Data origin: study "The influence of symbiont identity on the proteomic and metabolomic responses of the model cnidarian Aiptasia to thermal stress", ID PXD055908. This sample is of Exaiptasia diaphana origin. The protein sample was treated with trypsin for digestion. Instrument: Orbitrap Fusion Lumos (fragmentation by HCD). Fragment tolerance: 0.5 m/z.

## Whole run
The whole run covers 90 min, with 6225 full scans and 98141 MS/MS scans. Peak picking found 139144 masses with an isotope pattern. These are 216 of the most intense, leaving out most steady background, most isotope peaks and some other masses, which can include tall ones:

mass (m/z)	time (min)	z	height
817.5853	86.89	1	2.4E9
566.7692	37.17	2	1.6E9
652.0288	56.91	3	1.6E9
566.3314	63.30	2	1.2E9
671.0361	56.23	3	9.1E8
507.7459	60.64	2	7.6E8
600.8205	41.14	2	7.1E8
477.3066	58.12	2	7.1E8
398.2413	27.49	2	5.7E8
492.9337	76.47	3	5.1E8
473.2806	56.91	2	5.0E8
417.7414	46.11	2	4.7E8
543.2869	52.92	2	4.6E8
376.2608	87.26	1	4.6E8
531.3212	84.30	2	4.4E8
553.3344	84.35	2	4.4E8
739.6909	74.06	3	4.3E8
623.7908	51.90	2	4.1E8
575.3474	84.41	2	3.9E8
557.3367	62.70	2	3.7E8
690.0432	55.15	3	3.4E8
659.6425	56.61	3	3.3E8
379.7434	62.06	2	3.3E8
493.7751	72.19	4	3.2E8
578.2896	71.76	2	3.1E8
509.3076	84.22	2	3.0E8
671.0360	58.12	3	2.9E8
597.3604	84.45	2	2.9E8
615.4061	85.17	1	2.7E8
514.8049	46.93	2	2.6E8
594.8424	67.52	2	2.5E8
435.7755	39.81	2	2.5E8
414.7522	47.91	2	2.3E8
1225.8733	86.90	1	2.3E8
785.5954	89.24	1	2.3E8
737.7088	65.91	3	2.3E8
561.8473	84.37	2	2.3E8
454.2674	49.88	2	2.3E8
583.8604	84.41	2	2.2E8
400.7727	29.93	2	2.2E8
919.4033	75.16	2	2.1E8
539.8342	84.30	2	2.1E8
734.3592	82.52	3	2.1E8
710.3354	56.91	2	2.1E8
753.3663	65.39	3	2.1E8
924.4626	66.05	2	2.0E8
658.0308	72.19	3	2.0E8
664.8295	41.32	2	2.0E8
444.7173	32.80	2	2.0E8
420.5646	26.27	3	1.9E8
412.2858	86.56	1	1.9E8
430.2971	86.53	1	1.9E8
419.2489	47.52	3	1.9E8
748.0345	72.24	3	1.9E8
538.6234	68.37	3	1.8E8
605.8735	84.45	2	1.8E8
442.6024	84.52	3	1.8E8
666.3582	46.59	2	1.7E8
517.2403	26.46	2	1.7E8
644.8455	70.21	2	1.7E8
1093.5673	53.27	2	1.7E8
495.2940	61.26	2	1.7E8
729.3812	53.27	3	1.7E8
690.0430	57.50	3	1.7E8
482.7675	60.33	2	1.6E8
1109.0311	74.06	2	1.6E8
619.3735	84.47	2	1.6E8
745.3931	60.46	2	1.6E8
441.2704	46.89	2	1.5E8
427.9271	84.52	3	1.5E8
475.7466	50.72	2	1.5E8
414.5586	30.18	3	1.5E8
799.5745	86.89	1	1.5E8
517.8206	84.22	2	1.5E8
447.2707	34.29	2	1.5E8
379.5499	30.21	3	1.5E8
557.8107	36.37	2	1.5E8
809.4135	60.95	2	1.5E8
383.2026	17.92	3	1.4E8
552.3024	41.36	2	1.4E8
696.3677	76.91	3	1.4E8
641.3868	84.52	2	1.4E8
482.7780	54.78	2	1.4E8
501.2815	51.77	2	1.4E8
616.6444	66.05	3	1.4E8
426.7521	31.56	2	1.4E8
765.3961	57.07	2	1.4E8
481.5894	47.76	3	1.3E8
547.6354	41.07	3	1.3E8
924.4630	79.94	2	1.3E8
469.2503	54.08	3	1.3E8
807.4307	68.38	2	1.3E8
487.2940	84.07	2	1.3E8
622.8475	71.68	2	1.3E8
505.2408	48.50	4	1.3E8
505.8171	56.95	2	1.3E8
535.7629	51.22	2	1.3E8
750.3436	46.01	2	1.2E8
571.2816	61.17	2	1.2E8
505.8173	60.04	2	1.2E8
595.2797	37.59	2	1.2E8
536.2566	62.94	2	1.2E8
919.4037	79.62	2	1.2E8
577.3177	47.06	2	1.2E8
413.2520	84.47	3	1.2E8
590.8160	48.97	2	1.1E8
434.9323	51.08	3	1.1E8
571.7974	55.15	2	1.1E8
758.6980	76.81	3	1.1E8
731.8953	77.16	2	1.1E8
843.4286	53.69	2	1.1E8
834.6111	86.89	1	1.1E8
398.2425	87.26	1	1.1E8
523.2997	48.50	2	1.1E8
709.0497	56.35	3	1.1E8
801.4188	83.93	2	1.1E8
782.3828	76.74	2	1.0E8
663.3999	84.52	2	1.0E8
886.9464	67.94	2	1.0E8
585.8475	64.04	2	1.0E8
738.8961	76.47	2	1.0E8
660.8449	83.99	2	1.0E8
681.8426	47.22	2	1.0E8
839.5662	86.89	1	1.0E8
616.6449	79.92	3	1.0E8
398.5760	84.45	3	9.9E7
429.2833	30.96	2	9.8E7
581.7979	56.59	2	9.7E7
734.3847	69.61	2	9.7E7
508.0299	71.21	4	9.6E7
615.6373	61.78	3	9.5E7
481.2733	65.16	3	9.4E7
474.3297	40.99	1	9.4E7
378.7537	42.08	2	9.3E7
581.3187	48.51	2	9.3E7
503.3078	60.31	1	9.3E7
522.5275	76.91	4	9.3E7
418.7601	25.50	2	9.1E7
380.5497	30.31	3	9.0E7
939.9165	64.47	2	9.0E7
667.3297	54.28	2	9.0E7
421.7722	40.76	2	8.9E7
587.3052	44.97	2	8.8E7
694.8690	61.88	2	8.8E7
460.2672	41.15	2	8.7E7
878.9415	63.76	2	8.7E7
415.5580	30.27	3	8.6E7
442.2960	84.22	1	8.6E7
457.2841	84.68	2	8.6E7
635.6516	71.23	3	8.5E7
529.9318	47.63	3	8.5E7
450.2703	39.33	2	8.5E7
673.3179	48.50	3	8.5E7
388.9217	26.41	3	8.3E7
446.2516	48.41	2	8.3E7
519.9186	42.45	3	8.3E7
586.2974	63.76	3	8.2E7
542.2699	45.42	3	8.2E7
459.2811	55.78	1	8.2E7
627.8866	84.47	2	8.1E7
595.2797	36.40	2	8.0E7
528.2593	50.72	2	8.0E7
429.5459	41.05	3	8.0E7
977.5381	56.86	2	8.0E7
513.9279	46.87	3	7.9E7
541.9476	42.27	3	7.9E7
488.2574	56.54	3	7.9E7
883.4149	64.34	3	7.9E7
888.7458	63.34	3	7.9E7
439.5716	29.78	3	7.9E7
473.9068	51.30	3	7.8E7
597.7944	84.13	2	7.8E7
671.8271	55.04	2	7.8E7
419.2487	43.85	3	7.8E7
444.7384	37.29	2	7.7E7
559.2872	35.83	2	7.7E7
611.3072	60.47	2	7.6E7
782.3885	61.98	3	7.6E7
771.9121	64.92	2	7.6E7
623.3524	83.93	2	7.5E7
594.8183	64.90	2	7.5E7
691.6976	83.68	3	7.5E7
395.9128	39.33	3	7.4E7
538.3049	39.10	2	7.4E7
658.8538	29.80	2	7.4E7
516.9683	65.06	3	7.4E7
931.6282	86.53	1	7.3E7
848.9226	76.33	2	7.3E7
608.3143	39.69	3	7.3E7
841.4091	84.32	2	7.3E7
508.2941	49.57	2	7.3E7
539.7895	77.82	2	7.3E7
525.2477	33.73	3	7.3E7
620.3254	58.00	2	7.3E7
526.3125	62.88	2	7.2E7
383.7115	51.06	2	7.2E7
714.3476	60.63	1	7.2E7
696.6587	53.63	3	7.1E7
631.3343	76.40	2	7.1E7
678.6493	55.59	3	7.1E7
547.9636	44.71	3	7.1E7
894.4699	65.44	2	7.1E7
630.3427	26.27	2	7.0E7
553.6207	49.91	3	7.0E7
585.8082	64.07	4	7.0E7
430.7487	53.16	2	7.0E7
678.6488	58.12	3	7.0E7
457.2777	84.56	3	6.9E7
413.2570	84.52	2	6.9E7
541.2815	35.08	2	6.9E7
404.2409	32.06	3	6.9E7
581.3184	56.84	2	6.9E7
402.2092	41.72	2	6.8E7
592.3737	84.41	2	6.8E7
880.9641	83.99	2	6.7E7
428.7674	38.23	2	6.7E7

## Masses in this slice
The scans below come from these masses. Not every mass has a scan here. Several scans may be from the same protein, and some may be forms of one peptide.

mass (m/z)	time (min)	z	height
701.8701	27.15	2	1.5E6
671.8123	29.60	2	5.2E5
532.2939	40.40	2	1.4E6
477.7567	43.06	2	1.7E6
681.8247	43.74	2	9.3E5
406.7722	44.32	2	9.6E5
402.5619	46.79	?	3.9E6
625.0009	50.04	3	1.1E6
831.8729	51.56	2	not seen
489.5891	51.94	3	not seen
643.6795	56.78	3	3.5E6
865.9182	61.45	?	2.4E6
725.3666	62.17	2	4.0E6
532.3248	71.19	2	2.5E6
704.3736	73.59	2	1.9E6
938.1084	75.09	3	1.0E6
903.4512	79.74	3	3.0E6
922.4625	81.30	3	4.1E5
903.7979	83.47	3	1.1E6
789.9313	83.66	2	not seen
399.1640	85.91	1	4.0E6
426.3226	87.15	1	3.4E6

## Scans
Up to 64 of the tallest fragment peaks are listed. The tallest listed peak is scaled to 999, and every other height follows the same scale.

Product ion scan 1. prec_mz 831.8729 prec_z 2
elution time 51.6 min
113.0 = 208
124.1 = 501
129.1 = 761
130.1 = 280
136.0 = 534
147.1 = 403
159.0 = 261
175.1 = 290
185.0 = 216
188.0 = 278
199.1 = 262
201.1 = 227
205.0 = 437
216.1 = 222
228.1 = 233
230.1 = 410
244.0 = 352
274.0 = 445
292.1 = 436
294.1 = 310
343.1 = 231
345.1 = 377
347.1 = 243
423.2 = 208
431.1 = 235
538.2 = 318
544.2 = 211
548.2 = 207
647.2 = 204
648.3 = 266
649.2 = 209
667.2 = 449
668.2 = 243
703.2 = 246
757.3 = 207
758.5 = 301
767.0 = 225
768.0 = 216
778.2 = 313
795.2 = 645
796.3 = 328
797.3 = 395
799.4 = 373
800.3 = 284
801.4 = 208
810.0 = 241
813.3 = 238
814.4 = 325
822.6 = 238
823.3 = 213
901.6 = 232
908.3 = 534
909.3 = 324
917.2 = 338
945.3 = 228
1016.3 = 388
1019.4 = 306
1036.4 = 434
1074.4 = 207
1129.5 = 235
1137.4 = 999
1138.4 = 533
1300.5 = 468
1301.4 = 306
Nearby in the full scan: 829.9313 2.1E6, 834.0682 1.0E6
Assignment: GM[+15.9949]SAYTQIQEDEFK
Assignment confidence: almost certain
Runners-up: none close
From: isocitrate lyase (A0A913XJH8)
Annotated peaks:
y1: 147.1
y2: 294.1
y3: 423.2
y4: 538.2
y5: 667.2
y6: 795.2
y7: 908.3
y8: 1036.4
y9: 1137.4
y10: 1300.5
b2: 205.0
b3: 292.1
y1-H2O: 129.1
b3-H2O: 274.0
b4-H2O: 345.1
imm Y: 136.0
y5 isotope: 668.2
y6 isotope: 796.3
y7 isotope: 909.3
y9 isotope: 1138.4
y10 isotope: 1301.4

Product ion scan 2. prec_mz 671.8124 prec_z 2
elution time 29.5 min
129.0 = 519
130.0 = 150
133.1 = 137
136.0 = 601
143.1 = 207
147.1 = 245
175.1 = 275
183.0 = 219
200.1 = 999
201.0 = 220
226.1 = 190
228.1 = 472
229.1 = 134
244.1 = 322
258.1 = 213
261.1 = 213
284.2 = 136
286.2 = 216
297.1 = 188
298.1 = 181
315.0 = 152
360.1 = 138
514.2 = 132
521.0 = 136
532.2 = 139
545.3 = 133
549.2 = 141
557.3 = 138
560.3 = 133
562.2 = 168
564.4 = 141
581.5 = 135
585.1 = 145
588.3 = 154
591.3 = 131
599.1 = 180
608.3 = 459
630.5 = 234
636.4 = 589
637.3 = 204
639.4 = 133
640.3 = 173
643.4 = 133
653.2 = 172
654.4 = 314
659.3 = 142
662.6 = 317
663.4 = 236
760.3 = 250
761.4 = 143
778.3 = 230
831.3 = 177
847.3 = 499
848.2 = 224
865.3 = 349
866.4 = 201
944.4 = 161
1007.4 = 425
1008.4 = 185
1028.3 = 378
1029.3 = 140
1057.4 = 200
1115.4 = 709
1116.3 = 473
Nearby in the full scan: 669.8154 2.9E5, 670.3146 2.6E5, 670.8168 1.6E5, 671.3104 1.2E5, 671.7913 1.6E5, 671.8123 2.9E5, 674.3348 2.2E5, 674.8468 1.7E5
Assignment: NLSYSSESDVNK
Assignment confidence: almost certain
Runners-up: none close
From: PLAT domain-containing protein (A0A913XSV4)
Annotated peaks:
y1: 147.1
y2: 261.1
y3: 360.1
y5: 562.2
y7: 778.3
y8: 865.3
y9: 1028.3
y10: 1115.4
b2: 228.1
b3: 315.0
y1-H2O: 129.0
y7-H2O: 760.3
b3-H2O: 297.1
a2: 200.1
parent-H2O++: 662.6
imm Y: 136.0
y7-H2O isotope: 761.4
y8 isotope: 866.4
y9 isotope: 1029.3
y10 isotope: 1116.3

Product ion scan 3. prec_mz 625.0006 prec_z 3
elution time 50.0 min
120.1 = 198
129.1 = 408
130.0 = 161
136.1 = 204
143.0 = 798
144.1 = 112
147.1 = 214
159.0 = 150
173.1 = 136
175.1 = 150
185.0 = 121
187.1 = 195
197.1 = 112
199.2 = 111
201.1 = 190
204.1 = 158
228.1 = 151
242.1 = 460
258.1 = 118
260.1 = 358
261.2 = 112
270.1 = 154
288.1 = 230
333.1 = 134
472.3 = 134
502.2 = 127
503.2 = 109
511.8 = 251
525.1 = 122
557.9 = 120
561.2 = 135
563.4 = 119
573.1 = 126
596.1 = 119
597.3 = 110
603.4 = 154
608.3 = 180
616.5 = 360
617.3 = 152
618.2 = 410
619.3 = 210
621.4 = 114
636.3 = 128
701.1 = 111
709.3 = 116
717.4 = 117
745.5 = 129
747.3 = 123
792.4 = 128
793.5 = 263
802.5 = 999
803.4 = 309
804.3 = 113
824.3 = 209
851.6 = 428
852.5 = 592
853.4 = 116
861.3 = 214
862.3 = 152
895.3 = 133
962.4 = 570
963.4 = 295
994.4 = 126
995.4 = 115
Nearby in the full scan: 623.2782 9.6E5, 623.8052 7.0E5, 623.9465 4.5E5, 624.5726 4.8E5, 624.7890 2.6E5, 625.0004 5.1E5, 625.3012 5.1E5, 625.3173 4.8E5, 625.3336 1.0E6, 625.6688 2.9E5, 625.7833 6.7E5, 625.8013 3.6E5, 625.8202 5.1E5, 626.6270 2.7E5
Assignment: [+57.0215]-IVLRPTGGPTDTFQEGK
Assignment confidence: more likely than not
Runners-up: none close
From: PLAT domain-containing protein (A0A913XSV4), if the peptide is right
Annotated peaks:
y1: 147.1
y2: 204.1
y3: 333.1
y5: 608.3
y6: 709.3
y7: 824.3
y9++: 511.8
y15++: 802.5
b2: 270.1
b5: 636.3
y1-H2O: 129.1
y2-NH3: 187.1
a1: 143.0
a2: 242.1
b8 or y16++: 851.6
imm F: 120.1

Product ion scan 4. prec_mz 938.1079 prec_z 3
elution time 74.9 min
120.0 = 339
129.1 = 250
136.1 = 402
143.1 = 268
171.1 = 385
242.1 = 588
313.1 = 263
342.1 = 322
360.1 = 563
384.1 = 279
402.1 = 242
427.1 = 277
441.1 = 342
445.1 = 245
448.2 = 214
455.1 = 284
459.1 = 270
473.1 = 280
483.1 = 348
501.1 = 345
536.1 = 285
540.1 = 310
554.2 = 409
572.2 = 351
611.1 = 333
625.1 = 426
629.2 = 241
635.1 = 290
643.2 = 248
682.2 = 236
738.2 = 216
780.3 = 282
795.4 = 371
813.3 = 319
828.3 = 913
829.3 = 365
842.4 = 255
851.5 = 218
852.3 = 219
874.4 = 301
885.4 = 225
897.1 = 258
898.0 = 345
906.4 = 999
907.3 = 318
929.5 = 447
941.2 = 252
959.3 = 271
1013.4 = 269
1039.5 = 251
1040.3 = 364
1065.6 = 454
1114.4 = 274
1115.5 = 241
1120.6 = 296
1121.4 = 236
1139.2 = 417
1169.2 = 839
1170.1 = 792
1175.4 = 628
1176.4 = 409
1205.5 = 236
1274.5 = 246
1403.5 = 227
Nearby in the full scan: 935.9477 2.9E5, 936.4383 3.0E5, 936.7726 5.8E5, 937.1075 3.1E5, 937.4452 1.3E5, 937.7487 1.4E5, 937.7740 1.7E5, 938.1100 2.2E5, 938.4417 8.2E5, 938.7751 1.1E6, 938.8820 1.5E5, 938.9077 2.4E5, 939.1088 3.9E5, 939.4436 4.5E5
Assignment: GLAYAPYC[+57.0215]DVLWC[+57.0215]ETGKPNLEEAR
Assignment confidence: highly likely
Runners-up: none close
From: isocitrate lyase (A0A913XJH8)
Annotated peaks:
y7: 828.3
y9: 1013.4
y10: 1114.4
y12: 1403.5
y13++: 795.4
y16++: 959.3
y18++: 1120.6
y19++: 1169.2
b2: 171.1
b3: 242.1
b11-H2O: 1205.5
a2: 143.1
a5: 448.2
imm Y: 136.1
y7 isotope: 829.3
y10 isotope: 1115.5

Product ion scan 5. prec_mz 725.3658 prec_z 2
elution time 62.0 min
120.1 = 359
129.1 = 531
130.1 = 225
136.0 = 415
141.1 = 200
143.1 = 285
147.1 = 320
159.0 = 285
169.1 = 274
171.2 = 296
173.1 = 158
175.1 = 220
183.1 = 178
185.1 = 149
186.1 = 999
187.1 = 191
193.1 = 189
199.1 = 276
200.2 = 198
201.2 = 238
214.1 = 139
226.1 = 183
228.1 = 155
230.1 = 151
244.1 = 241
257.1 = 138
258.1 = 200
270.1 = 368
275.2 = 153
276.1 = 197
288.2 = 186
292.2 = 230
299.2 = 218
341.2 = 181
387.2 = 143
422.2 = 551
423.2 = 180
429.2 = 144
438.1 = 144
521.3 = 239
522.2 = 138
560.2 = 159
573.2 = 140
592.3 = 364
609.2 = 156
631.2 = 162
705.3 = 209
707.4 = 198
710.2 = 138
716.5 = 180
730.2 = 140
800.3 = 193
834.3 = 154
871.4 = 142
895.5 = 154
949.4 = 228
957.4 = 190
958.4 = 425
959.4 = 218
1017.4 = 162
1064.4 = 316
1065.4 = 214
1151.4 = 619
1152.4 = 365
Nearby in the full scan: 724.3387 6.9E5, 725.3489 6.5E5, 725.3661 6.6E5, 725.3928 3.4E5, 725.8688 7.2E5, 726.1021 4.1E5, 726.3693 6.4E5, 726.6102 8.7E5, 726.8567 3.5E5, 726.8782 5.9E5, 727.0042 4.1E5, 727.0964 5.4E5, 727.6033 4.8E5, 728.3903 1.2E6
Assignment: ANLSDDEIAVFQK
Assignment confidence: almost certain
Runners-up: none close
From: isocitrate lyase (A0A913XJH8)
Annotated peaks:
y1: 147.1
y2: 275.2
y3: 422.2
y4: 521.3
y5: 592.3
y6: 705.3
y7: 834.3
y8: 949.4
y9: 1064.4
y10: 1151.4
b2: 186.1
b3: 299.2
y1-H2O: 129.1
y2-H2O: 257.1
y2-NH3: 258.1
b2-NH3: 169.1
parent-H2O++: 716.5
imm F: 120.1
y3 isotope: 423.2
y9 isotope: 1065.4
y10 isotope: 1152.4

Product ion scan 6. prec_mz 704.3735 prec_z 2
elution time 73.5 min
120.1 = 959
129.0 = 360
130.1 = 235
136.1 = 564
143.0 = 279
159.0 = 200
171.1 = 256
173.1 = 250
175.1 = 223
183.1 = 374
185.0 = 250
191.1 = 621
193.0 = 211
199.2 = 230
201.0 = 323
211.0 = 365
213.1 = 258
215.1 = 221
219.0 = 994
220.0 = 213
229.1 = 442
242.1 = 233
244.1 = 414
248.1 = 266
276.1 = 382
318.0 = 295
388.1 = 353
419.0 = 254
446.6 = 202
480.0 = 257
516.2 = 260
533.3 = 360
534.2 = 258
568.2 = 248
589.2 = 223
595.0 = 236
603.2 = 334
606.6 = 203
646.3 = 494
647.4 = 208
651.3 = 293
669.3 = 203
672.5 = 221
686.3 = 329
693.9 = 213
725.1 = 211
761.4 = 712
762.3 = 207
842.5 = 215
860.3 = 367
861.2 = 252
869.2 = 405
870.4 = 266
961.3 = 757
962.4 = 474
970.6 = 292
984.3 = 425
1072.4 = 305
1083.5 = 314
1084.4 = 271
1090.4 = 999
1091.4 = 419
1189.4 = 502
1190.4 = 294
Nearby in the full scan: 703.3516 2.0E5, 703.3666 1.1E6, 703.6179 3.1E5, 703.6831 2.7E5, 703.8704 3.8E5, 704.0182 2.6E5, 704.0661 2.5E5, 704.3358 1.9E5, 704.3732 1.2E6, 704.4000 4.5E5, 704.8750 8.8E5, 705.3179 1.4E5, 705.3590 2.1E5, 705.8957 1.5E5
Assignment: FAVETVDIGDLTK
Assignment confidence: almost certain
Runners-up: none close
From: PLAT domain-containing protein (A0A913XSV4)
Annotated peaks:
y2: 248.1
y5: 533.3
y6: 646.3
y7: 761.4
y8: 860.3
y9: 961.3
y10: 1090.4
y11: 1189.4
b2: 219.0
b3: 318.0
y1-H2O: 129.0
y5-NH3: 516.2
b2-H2O: 201.0
a2: 191.1
a4: 419.0
y8 isotope: 861.2
y9 isotope: 962.4
y10 isotope: 1091.4
y11 isotope: 1190.4

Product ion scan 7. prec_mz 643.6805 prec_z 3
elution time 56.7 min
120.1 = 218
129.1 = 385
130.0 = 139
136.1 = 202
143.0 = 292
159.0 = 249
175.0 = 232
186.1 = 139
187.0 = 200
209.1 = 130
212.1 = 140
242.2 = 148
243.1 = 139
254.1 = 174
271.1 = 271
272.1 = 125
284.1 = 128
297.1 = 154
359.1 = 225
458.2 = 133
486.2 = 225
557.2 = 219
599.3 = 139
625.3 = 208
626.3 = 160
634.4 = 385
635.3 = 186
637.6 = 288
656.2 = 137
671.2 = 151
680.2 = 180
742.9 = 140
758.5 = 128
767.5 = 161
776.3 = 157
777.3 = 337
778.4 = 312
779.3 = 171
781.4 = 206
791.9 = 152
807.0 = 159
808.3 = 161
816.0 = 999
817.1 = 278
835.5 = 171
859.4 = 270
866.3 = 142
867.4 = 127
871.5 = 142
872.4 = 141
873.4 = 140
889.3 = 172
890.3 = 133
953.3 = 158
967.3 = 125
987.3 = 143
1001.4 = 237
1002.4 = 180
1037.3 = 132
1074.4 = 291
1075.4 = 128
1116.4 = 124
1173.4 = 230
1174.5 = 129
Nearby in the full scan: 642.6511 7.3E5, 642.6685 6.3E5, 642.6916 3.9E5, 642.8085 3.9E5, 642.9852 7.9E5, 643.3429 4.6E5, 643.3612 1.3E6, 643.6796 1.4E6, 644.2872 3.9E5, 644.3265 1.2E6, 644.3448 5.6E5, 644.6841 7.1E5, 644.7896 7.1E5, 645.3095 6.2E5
Assignment: unidentified

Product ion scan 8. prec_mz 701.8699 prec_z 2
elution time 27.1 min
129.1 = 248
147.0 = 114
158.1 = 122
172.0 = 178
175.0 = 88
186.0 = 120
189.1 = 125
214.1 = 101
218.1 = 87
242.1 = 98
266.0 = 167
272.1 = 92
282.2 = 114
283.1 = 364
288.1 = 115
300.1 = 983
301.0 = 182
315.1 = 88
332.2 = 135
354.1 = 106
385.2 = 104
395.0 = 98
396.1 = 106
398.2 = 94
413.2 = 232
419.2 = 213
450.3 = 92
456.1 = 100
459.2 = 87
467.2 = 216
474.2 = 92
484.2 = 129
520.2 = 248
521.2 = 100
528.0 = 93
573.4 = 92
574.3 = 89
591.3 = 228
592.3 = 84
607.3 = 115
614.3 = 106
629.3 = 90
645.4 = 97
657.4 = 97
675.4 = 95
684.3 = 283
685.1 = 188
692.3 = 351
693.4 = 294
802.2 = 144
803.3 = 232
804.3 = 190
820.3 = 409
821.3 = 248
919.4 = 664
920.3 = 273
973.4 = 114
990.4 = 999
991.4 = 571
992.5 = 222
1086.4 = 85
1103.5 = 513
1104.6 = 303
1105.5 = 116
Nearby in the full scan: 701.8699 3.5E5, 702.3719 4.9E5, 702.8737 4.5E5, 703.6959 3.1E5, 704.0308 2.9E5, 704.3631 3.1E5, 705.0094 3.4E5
Assignment: NGQIAVQTATSNAK
Assignment confidence: almost certain
Runners-up: none close
From: Band 7 domain-containing protein (A0A913Y6L4)
Annotated peaks:
y1: 147.0
y2: 218.1
y3: 332.2
y4: 419.2
y5: 520.2
y6: 591.3
y7: 692.3
y8: 820.3
y9: 919.4
y10: 990.4
y11: 1103.5
b2: 172.0
b3: 300.1
b4: 413.2
b5: 484.2
y1-H2O: 129.1
y3-NH3: 315.1
y8-NH3: 803.3
y10-NH3: 973.4
b3-NH3: 283.1
b4-NH3: 396.1
b5-NH3: 467.2
a3: 272.1
a4: 385.2
a5: 456.1
y5 isotope: 521.2
y6 isotope: 592.3
y8 isotope: 821.3
y9 isotope: 920.3
y10 isotope: 991.4
y11 isotope: 1104.6

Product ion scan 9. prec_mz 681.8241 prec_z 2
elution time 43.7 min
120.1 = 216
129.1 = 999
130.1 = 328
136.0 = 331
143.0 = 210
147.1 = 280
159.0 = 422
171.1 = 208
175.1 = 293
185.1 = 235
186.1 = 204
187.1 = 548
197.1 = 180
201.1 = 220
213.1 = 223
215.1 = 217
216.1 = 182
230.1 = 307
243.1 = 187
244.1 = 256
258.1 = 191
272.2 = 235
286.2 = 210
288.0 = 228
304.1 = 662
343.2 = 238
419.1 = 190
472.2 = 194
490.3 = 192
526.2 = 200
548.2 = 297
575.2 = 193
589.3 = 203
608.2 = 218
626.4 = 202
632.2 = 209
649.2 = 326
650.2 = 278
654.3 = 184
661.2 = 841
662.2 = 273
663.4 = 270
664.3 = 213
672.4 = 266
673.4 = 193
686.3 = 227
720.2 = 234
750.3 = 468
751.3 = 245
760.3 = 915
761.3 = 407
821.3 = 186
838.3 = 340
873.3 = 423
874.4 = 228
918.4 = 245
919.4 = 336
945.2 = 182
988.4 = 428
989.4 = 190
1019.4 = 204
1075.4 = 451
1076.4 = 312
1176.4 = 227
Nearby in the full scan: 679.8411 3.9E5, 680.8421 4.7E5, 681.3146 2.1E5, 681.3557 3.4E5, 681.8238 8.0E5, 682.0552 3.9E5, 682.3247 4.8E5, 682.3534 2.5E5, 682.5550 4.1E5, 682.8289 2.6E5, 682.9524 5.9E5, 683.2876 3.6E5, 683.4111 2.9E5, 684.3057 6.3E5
Assignment: GETSDIVLEDER
Assignment confidence: almost certain
Runners-up: none close
From: PLAT domain-containing protein (A0A913XSV4)
Annotated peaks:
y1: 175.1
y2: 304.1
y3: 419.1
y4: 548.2
y5: 661.2
y6: 760.3
y7: 873.3
y8: 988.4
y9: 1075.4
y10: 1176.4
b2: 187.1
b3: 288.0
b5-H2O: 472.2
a2: 159.0
a6: 575.2
y5 isotope: 662.2
y6 isotope: 761.3
y7 isotope: 874.4
y8 isotope: 989.4
y9 isotope: 1076.4

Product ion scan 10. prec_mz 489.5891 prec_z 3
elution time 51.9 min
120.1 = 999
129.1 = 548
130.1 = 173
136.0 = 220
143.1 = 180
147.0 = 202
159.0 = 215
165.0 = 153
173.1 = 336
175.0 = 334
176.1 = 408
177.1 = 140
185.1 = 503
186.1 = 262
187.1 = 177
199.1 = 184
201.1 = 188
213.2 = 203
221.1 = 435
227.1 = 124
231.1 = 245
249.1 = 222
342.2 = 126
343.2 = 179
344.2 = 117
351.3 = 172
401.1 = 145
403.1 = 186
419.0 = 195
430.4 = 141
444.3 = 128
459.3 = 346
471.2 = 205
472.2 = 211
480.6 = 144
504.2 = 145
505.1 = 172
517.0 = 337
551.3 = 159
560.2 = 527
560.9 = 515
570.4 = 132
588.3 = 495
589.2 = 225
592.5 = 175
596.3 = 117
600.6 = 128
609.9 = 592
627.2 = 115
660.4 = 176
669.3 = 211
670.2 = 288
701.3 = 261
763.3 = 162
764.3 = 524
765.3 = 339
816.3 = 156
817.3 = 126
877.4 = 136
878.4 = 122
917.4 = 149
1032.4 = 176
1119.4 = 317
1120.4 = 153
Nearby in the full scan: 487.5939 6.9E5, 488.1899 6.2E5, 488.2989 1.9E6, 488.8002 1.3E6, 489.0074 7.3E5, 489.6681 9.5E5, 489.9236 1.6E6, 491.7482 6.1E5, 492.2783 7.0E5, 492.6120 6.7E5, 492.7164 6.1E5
Assignment: FTVSDTDIGKIDR
Assignment confidence: almost certain
Runners-up: none close
From: PLAT domain-containing protein (A0A913XSV4)
Annotated peaks:
y1: 175.0
y3: 403.1
y5: 588.3
y6: 701.3
y6++: 351.3
y7: 816.3
y8: 917.4
y8++: 459.3
y9: 1032.4
y9++: 517.0
y10: 1119.4
y10++: 560.2
y11++: 609.9
y12++: 660.4
b2: 249.1
y6-H2O++: 342.2
b2-H2O: 231.1
a2: 221.1
imm F: 120.1
y10 isotope: 1120.4

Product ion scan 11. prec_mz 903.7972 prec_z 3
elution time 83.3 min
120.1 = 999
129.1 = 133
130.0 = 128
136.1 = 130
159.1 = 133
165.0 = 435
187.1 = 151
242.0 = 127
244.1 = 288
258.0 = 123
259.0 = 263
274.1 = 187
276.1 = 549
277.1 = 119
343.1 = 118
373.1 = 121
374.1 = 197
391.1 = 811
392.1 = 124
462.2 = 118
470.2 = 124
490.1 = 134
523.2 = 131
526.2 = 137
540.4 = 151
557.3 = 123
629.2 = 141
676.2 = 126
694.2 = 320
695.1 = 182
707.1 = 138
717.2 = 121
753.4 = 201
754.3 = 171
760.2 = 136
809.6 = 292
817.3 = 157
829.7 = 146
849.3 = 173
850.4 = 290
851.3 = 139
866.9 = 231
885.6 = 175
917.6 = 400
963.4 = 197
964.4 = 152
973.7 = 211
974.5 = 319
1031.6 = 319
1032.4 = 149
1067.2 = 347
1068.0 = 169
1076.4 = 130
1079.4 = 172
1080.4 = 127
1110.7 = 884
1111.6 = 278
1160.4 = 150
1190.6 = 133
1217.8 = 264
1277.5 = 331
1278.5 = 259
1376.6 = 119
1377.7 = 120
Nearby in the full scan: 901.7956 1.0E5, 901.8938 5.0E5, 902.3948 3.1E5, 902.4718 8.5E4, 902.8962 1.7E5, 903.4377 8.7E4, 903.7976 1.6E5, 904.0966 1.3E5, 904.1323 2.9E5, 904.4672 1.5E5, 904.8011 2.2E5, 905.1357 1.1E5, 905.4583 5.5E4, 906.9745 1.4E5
Assignment: FQDVSADLTDLQVSNIIRPASYEK
Assignment confidence: almost certain
Runners-up: none close
From: Band 7 domain-containing protein (A0A913Y6L4)
Annotated peaks:
y2: 276.1
y4: 526.2
y6: 694.2
y7: 850.4
y8: 963.4
y9: 1076.4
y10: 1190.6
y11: 1277.5
y12: 1376.6
y13++: 753.4
y14++: 809.6
y15++: 866.9
y16++: 917.6
y17++: 974.5
y18++: 1031.6
y19++: 1067.2
y20++: 1110.7
y21++: 1160.4
b3: 391.1
b4: 490.1
b13++: 717.2
b14++: 760.2
b15++: 817.3
y1-H2O: 129.1
y6-H2O: 676.2
b3-H2O: 373.1
b3-NH3: 374.1
a4: 462.2
b2-H2O or y2-H2O: 258.0
b2-NH3 or y2-NH3: 259.0
y22++ or b22++: 1217.8
imm F: 120.1
imm Y: 136.1
b3 isotope: 392.1
y6 isotope: 695.1
y7 isotope: 851.3
y8 isotope: 964.4
y11 isotope: 1278.5
y12 isotope: 1377.7

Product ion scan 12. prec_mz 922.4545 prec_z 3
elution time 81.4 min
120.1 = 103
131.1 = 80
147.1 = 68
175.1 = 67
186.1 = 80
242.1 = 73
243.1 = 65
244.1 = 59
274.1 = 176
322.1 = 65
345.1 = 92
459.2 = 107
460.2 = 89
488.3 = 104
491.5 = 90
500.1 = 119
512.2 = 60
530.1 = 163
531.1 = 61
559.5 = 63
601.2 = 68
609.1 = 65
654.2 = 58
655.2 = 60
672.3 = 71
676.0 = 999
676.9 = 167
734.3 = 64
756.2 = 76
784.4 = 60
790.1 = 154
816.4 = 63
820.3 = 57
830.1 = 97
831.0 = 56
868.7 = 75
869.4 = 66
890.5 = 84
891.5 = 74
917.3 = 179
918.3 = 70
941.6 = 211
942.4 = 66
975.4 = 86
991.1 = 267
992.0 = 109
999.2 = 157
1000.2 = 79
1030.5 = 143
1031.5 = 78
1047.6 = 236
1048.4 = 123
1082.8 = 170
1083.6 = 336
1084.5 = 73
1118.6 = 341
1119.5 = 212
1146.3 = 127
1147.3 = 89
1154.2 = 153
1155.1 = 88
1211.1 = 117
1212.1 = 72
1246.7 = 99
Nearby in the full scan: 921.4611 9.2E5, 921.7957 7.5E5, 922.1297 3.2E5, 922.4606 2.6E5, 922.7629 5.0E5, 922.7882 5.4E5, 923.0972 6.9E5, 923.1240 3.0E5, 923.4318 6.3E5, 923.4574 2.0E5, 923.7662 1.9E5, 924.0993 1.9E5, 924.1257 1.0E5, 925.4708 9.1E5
Assignment: [+57.0215]-TDANAAALVTSDIDPYDRPFLTGER
Assignment confidence: less likely
Runners-up: TD[+57.0215]ANAAALVTSDIDPYDRPFLTGER (less likely)
Positional isomers that this scan does not fully resolve.
From: isocitrate lyase (A0A913XJH8), if the peptide is right
Annotated peaks (first sequence):
y1: 175.1
y8: 975.4
y8++: 488.3
y11++: 676.0
y13++: 790.1
y16++: 941.6
y17++: 991.1
y18++: 1047.6
y20++: 1118.6
y21++: 1154.2
y22++: 1211.1
y23++: 1246.7
b2: 274.1
b3: 345.1
b4: 459.2
b5: 530.1
b6: 601.2
b7: 672.3
b5-H2O: 512.2
b7-H2O: 654.2
a1: 131.1
imm F: 120.1
b5 isotope: 531.1

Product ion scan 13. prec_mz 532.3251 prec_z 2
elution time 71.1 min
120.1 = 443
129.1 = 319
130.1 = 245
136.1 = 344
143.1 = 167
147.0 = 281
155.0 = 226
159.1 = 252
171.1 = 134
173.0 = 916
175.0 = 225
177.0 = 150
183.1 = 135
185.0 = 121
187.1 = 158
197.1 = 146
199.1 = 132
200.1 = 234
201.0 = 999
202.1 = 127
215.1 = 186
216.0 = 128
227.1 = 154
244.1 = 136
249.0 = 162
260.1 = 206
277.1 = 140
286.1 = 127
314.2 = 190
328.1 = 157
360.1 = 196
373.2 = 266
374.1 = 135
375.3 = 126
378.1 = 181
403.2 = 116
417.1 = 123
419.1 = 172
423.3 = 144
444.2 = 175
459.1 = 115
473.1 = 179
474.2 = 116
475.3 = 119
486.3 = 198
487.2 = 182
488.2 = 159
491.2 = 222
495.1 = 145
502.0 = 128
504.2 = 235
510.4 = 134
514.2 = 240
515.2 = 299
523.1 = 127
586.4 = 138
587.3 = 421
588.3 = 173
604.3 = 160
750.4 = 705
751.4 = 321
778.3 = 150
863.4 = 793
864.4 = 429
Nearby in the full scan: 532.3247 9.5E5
Assignment: AELYTILLK
Assignment confidence: almost certain
Runners-up: none close
From: PLAT domain-containing protein (A0A913XSV4)
Annotated peaks:
y1: 147.0
y2: 260.1
y3: 373.2
y4: 486.3
y5: 587.3
y6: 750.4
y7: 863.4
b2: 201.0
b3: 314.2
y1-H2O: 129.1
b4-H2O: 459.1
a2: 173.0
a3: 286.1
imm Y: 136.1
y5 isotope: 588.3
y6 isotope: 751.4
y7 isotope: 864.4

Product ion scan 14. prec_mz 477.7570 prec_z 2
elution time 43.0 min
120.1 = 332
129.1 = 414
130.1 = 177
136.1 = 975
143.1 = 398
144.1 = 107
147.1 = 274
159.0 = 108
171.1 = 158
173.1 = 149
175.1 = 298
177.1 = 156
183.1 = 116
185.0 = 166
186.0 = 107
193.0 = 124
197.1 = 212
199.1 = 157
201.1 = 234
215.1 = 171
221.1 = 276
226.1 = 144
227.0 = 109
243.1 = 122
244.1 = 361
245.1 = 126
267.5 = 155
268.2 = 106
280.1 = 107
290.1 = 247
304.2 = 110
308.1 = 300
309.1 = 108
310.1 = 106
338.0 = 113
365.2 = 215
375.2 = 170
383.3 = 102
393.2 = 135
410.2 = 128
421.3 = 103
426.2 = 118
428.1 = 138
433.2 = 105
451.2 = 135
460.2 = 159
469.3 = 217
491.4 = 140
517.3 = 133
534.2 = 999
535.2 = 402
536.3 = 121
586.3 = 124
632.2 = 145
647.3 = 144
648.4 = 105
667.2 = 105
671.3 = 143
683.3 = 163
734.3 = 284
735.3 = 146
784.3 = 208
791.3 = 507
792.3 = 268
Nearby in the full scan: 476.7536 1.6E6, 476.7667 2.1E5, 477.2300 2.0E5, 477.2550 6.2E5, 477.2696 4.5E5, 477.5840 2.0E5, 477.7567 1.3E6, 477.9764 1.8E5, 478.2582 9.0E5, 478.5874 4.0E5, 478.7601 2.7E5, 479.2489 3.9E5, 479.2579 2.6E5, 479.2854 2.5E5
Assignment: YGSLPVYR
Assignment confidence: almost certain
Runners-up: none close
From: Steroid 5-alpha reductase C-terminal domain-containing protein (A0A913WZQ2)
Annotated peaks:
y1: 175.1
y2: 338.0
y4: 534.2
y5: 647.3
y6: 734.3
y7: 791.3
b2: 221.1
b3: 308.1
b3-H2O: 290.1
a2: 193.0
a3: 280.1
y4 isotope: 535.2
y6 isotope: 735.3
y7 isotope: 792.3

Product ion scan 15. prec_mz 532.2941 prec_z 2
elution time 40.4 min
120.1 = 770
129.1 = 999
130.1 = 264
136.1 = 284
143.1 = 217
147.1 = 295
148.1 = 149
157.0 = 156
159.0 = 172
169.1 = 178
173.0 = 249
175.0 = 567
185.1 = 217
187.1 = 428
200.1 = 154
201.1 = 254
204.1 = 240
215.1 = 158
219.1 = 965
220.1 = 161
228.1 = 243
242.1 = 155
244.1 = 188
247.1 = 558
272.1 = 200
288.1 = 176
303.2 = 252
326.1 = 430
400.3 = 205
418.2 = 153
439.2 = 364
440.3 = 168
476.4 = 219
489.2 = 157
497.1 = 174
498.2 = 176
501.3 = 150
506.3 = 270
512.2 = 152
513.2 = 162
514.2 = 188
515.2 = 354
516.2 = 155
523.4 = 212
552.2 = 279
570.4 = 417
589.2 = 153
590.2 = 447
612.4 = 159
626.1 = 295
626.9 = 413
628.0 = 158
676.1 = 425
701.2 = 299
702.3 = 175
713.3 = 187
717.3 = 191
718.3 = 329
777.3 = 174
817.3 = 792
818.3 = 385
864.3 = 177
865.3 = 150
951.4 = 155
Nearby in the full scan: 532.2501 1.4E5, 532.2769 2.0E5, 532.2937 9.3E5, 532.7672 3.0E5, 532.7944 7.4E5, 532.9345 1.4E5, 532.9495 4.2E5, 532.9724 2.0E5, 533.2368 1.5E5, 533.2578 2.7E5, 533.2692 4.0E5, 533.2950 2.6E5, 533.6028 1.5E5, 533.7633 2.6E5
Assignment: FVVQTADVGK
Assignment confidence: almost certain
Runners-up: none close
From: PLAT domain-containing protein (A0A913XSV4)
Annotated peaks:
y1: 147.1
y2: 204.1
y3: 303.2
y4: 418.2
y5: 489.2
y6: 590.2
y7: 718.3
y8: 817.3
b2: 247.1
y1-H2O: 129.1
y2-NH3: 187.1
a2: 219.1
parent-H2O++: 523.4
y8 isotope: 818.3

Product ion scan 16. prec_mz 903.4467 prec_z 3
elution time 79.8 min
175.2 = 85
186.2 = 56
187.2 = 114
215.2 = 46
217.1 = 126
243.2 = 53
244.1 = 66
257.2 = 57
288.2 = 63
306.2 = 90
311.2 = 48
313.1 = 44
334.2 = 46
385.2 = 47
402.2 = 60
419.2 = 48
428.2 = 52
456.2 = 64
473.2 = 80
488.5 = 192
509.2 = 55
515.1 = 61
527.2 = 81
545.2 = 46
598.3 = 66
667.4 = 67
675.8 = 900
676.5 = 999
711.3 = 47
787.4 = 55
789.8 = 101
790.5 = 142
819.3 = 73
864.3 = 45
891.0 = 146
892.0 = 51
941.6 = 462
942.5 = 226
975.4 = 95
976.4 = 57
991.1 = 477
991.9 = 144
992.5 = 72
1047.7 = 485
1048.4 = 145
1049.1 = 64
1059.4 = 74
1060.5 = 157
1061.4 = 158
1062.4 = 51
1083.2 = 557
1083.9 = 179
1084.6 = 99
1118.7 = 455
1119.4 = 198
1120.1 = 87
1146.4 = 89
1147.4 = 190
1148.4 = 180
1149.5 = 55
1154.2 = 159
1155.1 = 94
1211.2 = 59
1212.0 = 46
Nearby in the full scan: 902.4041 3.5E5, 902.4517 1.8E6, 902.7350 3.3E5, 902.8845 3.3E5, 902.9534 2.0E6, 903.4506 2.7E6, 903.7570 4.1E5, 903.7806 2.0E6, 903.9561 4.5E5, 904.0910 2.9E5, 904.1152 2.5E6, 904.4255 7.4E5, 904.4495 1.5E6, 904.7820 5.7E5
Assignment: TDANAAALVTSDIDPYDRPFLTGER
Assignment confidence: almost certain
Runners-up: none close
From: isocitrate lyase (A0A913XJH8)
Annotated peaks:
y1: 175.2
y7: 819.3
y8: 975.4
y8++: 488.5
y11++: 675.8
y13++: 789.8
y15++: 891.0
y16++: 941.6
y17++: 991.1
y18++: 1047.7
y19++: 1083.2
y20++: 1118.7
y21++: 1154.2
y22++: 1211.2
b2: 217.1
b4: 402.2
b5: 473.2
b4-NH3: 385.2
b5-NH3: 456.2
b7-NH3: 598.3
b8-NH3: 711.3
b6-NH3 or y13+++: 527.2
y8 isotope: 976.4

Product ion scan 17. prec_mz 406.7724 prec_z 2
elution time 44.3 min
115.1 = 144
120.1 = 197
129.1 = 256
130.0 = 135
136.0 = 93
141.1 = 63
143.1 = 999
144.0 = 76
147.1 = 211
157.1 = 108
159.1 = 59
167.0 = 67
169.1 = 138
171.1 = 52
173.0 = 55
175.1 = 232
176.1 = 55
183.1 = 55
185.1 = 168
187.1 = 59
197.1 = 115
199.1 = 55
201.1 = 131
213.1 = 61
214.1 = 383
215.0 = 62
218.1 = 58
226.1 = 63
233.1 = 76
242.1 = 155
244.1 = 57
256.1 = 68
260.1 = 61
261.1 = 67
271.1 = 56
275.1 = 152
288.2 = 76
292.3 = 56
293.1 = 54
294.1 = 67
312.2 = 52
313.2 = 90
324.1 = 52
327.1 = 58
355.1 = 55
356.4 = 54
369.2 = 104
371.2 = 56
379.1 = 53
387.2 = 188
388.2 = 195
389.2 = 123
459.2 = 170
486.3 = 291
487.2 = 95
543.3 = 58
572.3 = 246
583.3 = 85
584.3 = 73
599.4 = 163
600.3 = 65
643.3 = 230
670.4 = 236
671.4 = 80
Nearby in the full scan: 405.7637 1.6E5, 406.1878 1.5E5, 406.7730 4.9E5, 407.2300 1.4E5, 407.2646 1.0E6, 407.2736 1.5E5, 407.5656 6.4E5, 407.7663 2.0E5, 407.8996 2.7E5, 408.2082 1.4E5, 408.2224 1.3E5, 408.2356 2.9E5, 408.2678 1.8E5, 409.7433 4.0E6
Assignment: AAALVVLR
Assignment confidence: almost certain
Runners-up: none close
From: PLAT domain-containing protein (A0A913XSV4)
Annotated peaks:
y1: 175.1
y2: 288.2
y3: 387.2
y4: 486.3
y5: 599.4
y6: 670.4
b2: 143.1
b3: 214.1
b4: 327.1
y1-H2O: 157.1
y2-NH3: 271.1
y3-H2O: 369.2
a2: 115.1
y4 isotope: 487.2
y5 isotope: 600.3
y6 isotope: 671.4

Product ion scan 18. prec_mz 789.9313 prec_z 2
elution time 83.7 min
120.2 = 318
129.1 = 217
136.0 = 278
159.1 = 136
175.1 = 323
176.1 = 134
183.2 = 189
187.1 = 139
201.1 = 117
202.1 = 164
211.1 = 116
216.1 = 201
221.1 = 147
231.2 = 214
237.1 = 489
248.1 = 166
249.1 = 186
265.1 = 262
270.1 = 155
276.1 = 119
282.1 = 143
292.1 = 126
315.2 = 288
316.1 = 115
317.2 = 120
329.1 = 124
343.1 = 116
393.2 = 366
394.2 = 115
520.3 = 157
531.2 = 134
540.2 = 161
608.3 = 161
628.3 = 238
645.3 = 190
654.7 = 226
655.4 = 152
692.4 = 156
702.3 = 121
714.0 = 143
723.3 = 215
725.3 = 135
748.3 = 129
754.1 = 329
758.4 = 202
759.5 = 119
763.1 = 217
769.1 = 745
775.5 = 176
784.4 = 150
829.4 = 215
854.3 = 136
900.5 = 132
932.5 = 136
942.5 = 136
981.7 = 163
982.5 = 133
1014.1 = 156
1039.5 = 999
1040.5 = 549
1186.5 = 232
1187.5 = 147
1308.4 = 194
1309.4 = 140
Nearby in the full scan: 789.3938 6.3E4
Assignment: TYQFPLALNVDIGK
Assignment confidence: almost certain
Runners-up: none close
From: PLAT domain-containing protein (A0A913XSV4)
Annotated peaks:
y3: 317.2
y5: 531.2
y6: 645.3
y7: 758.4
y8: 829.4
y9: 942.5
y10: 1039.5
y10++: 520.3
y11: 1186.5
b2: 265.1
b3: 393.2
b4: 540.2
y6-NH3: 628.3
a2: 237.1
imm F: 120.2
imm Y: 136.0
b3 isotope: 394.2
y7 isotope: 759.5
y10 isotope: 1040.5
y11 isotope: 1187.5

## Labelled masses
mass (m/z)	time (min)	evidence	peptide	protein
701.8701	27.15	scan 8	NGQIAVQTATSNAK	Band 7 domain-containing protein (A0A913Y6L4)
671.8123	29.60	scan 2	NLSYSSESDVNK	PLAT domain-containing protein (A0A913XSV4)
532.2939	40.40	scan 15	FVVQTADVGK	PLAT domain-containing protein (A0A913XSV4)
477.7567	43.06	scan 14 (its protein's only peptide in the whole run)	YGSLPVYR	Steroid 5-alpha reductase C-terminal domain-containing protein (A0A913WZQ2) (rests on one peptide)
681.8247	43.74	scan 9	GETSDIVLEDER	PLAT domain-containing protein (A0A913XSV4)
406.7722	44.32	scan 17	AAALVVLR	PLAT domain-containing protein (A0A913XSV4)
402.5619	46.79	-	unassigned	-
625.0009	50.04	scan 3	[+57.0215]-IVLRPTGGPTDTFQEGK (uncertain)	PLAT domain-containing protein (A0A913XSV4), if the peptide is right
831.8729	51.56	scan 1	GM[+15.9949]SAYTQIQEDEFK	isocitrate lyase (A0A913XJH8)
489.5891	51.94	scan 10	FTVSDTDIGKIDR	PLAT domain-containing protein (A0A913XSV4)
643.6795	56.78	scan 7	unassigned	-
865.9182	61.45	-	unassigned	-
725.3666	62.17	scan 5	ANLSDDEIAVFQK	isocitrate lyase (A0A913XJH8)
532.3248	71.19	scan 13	AELYTILLK	PLAT domain-containing protein (A0A913XSV4)
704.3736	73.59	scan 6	FAVETVDIGDLTK	PLAT domain-containing protein (A0A913XSV4)
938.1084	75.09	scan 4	GLAYAPYC[+57.0215]DVLWC[+57.0215]ETGKPNLEEAR	isocitrate lyase (A0A913XJH8)
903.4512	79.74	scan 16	TDANAAALVTSDIDPYDRPFLTGER	isocitrate lyase (A0A913XJH8)
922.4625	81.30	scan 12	[+57.0215]-TDANAAALVTSDIDPYDRPFLTGER (only a guess)	isocitrate lyase (A0A913XJH8), if the peptide is right
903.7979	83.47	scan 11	FQDVSADLTDLQVSNIIRPASYEK	Band 7 domain-containing protein (A0A913Y6L4)
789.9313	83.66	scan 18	TYQFPLALNVDIGK	PLAT domain-containing protein (A0A913XSV4)
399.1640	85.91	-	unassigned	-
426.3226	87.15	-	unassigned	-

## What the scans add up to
- Scans 1, 4, 5 and 16: 4 peptides of isocitrate lyase (A0A913XJH8). These scans cover residues 218-242, 261-284, 311-323 and 358-371 of its 430 residues. Scan 12 may belong here too.
- Scans 2, 6, 9, 10, 13, 15, 17 and 18: 8 peptides of PLAT domain-containing protein (A0A913XSV4). These scans cover residues 226-238, 468-481, 1102-1114, 1168-1176, 1682-1693, 1708-1717, 2006-2017 and 2047-2054 of its 2583 residues. Scan 3 may belong here too.
- Scans 8 and 11: 2 peptides of Band 7 domain-containing protein (A0A913Y6L4). These scans cover residues 163-186 and 222-235 of its 303 residues.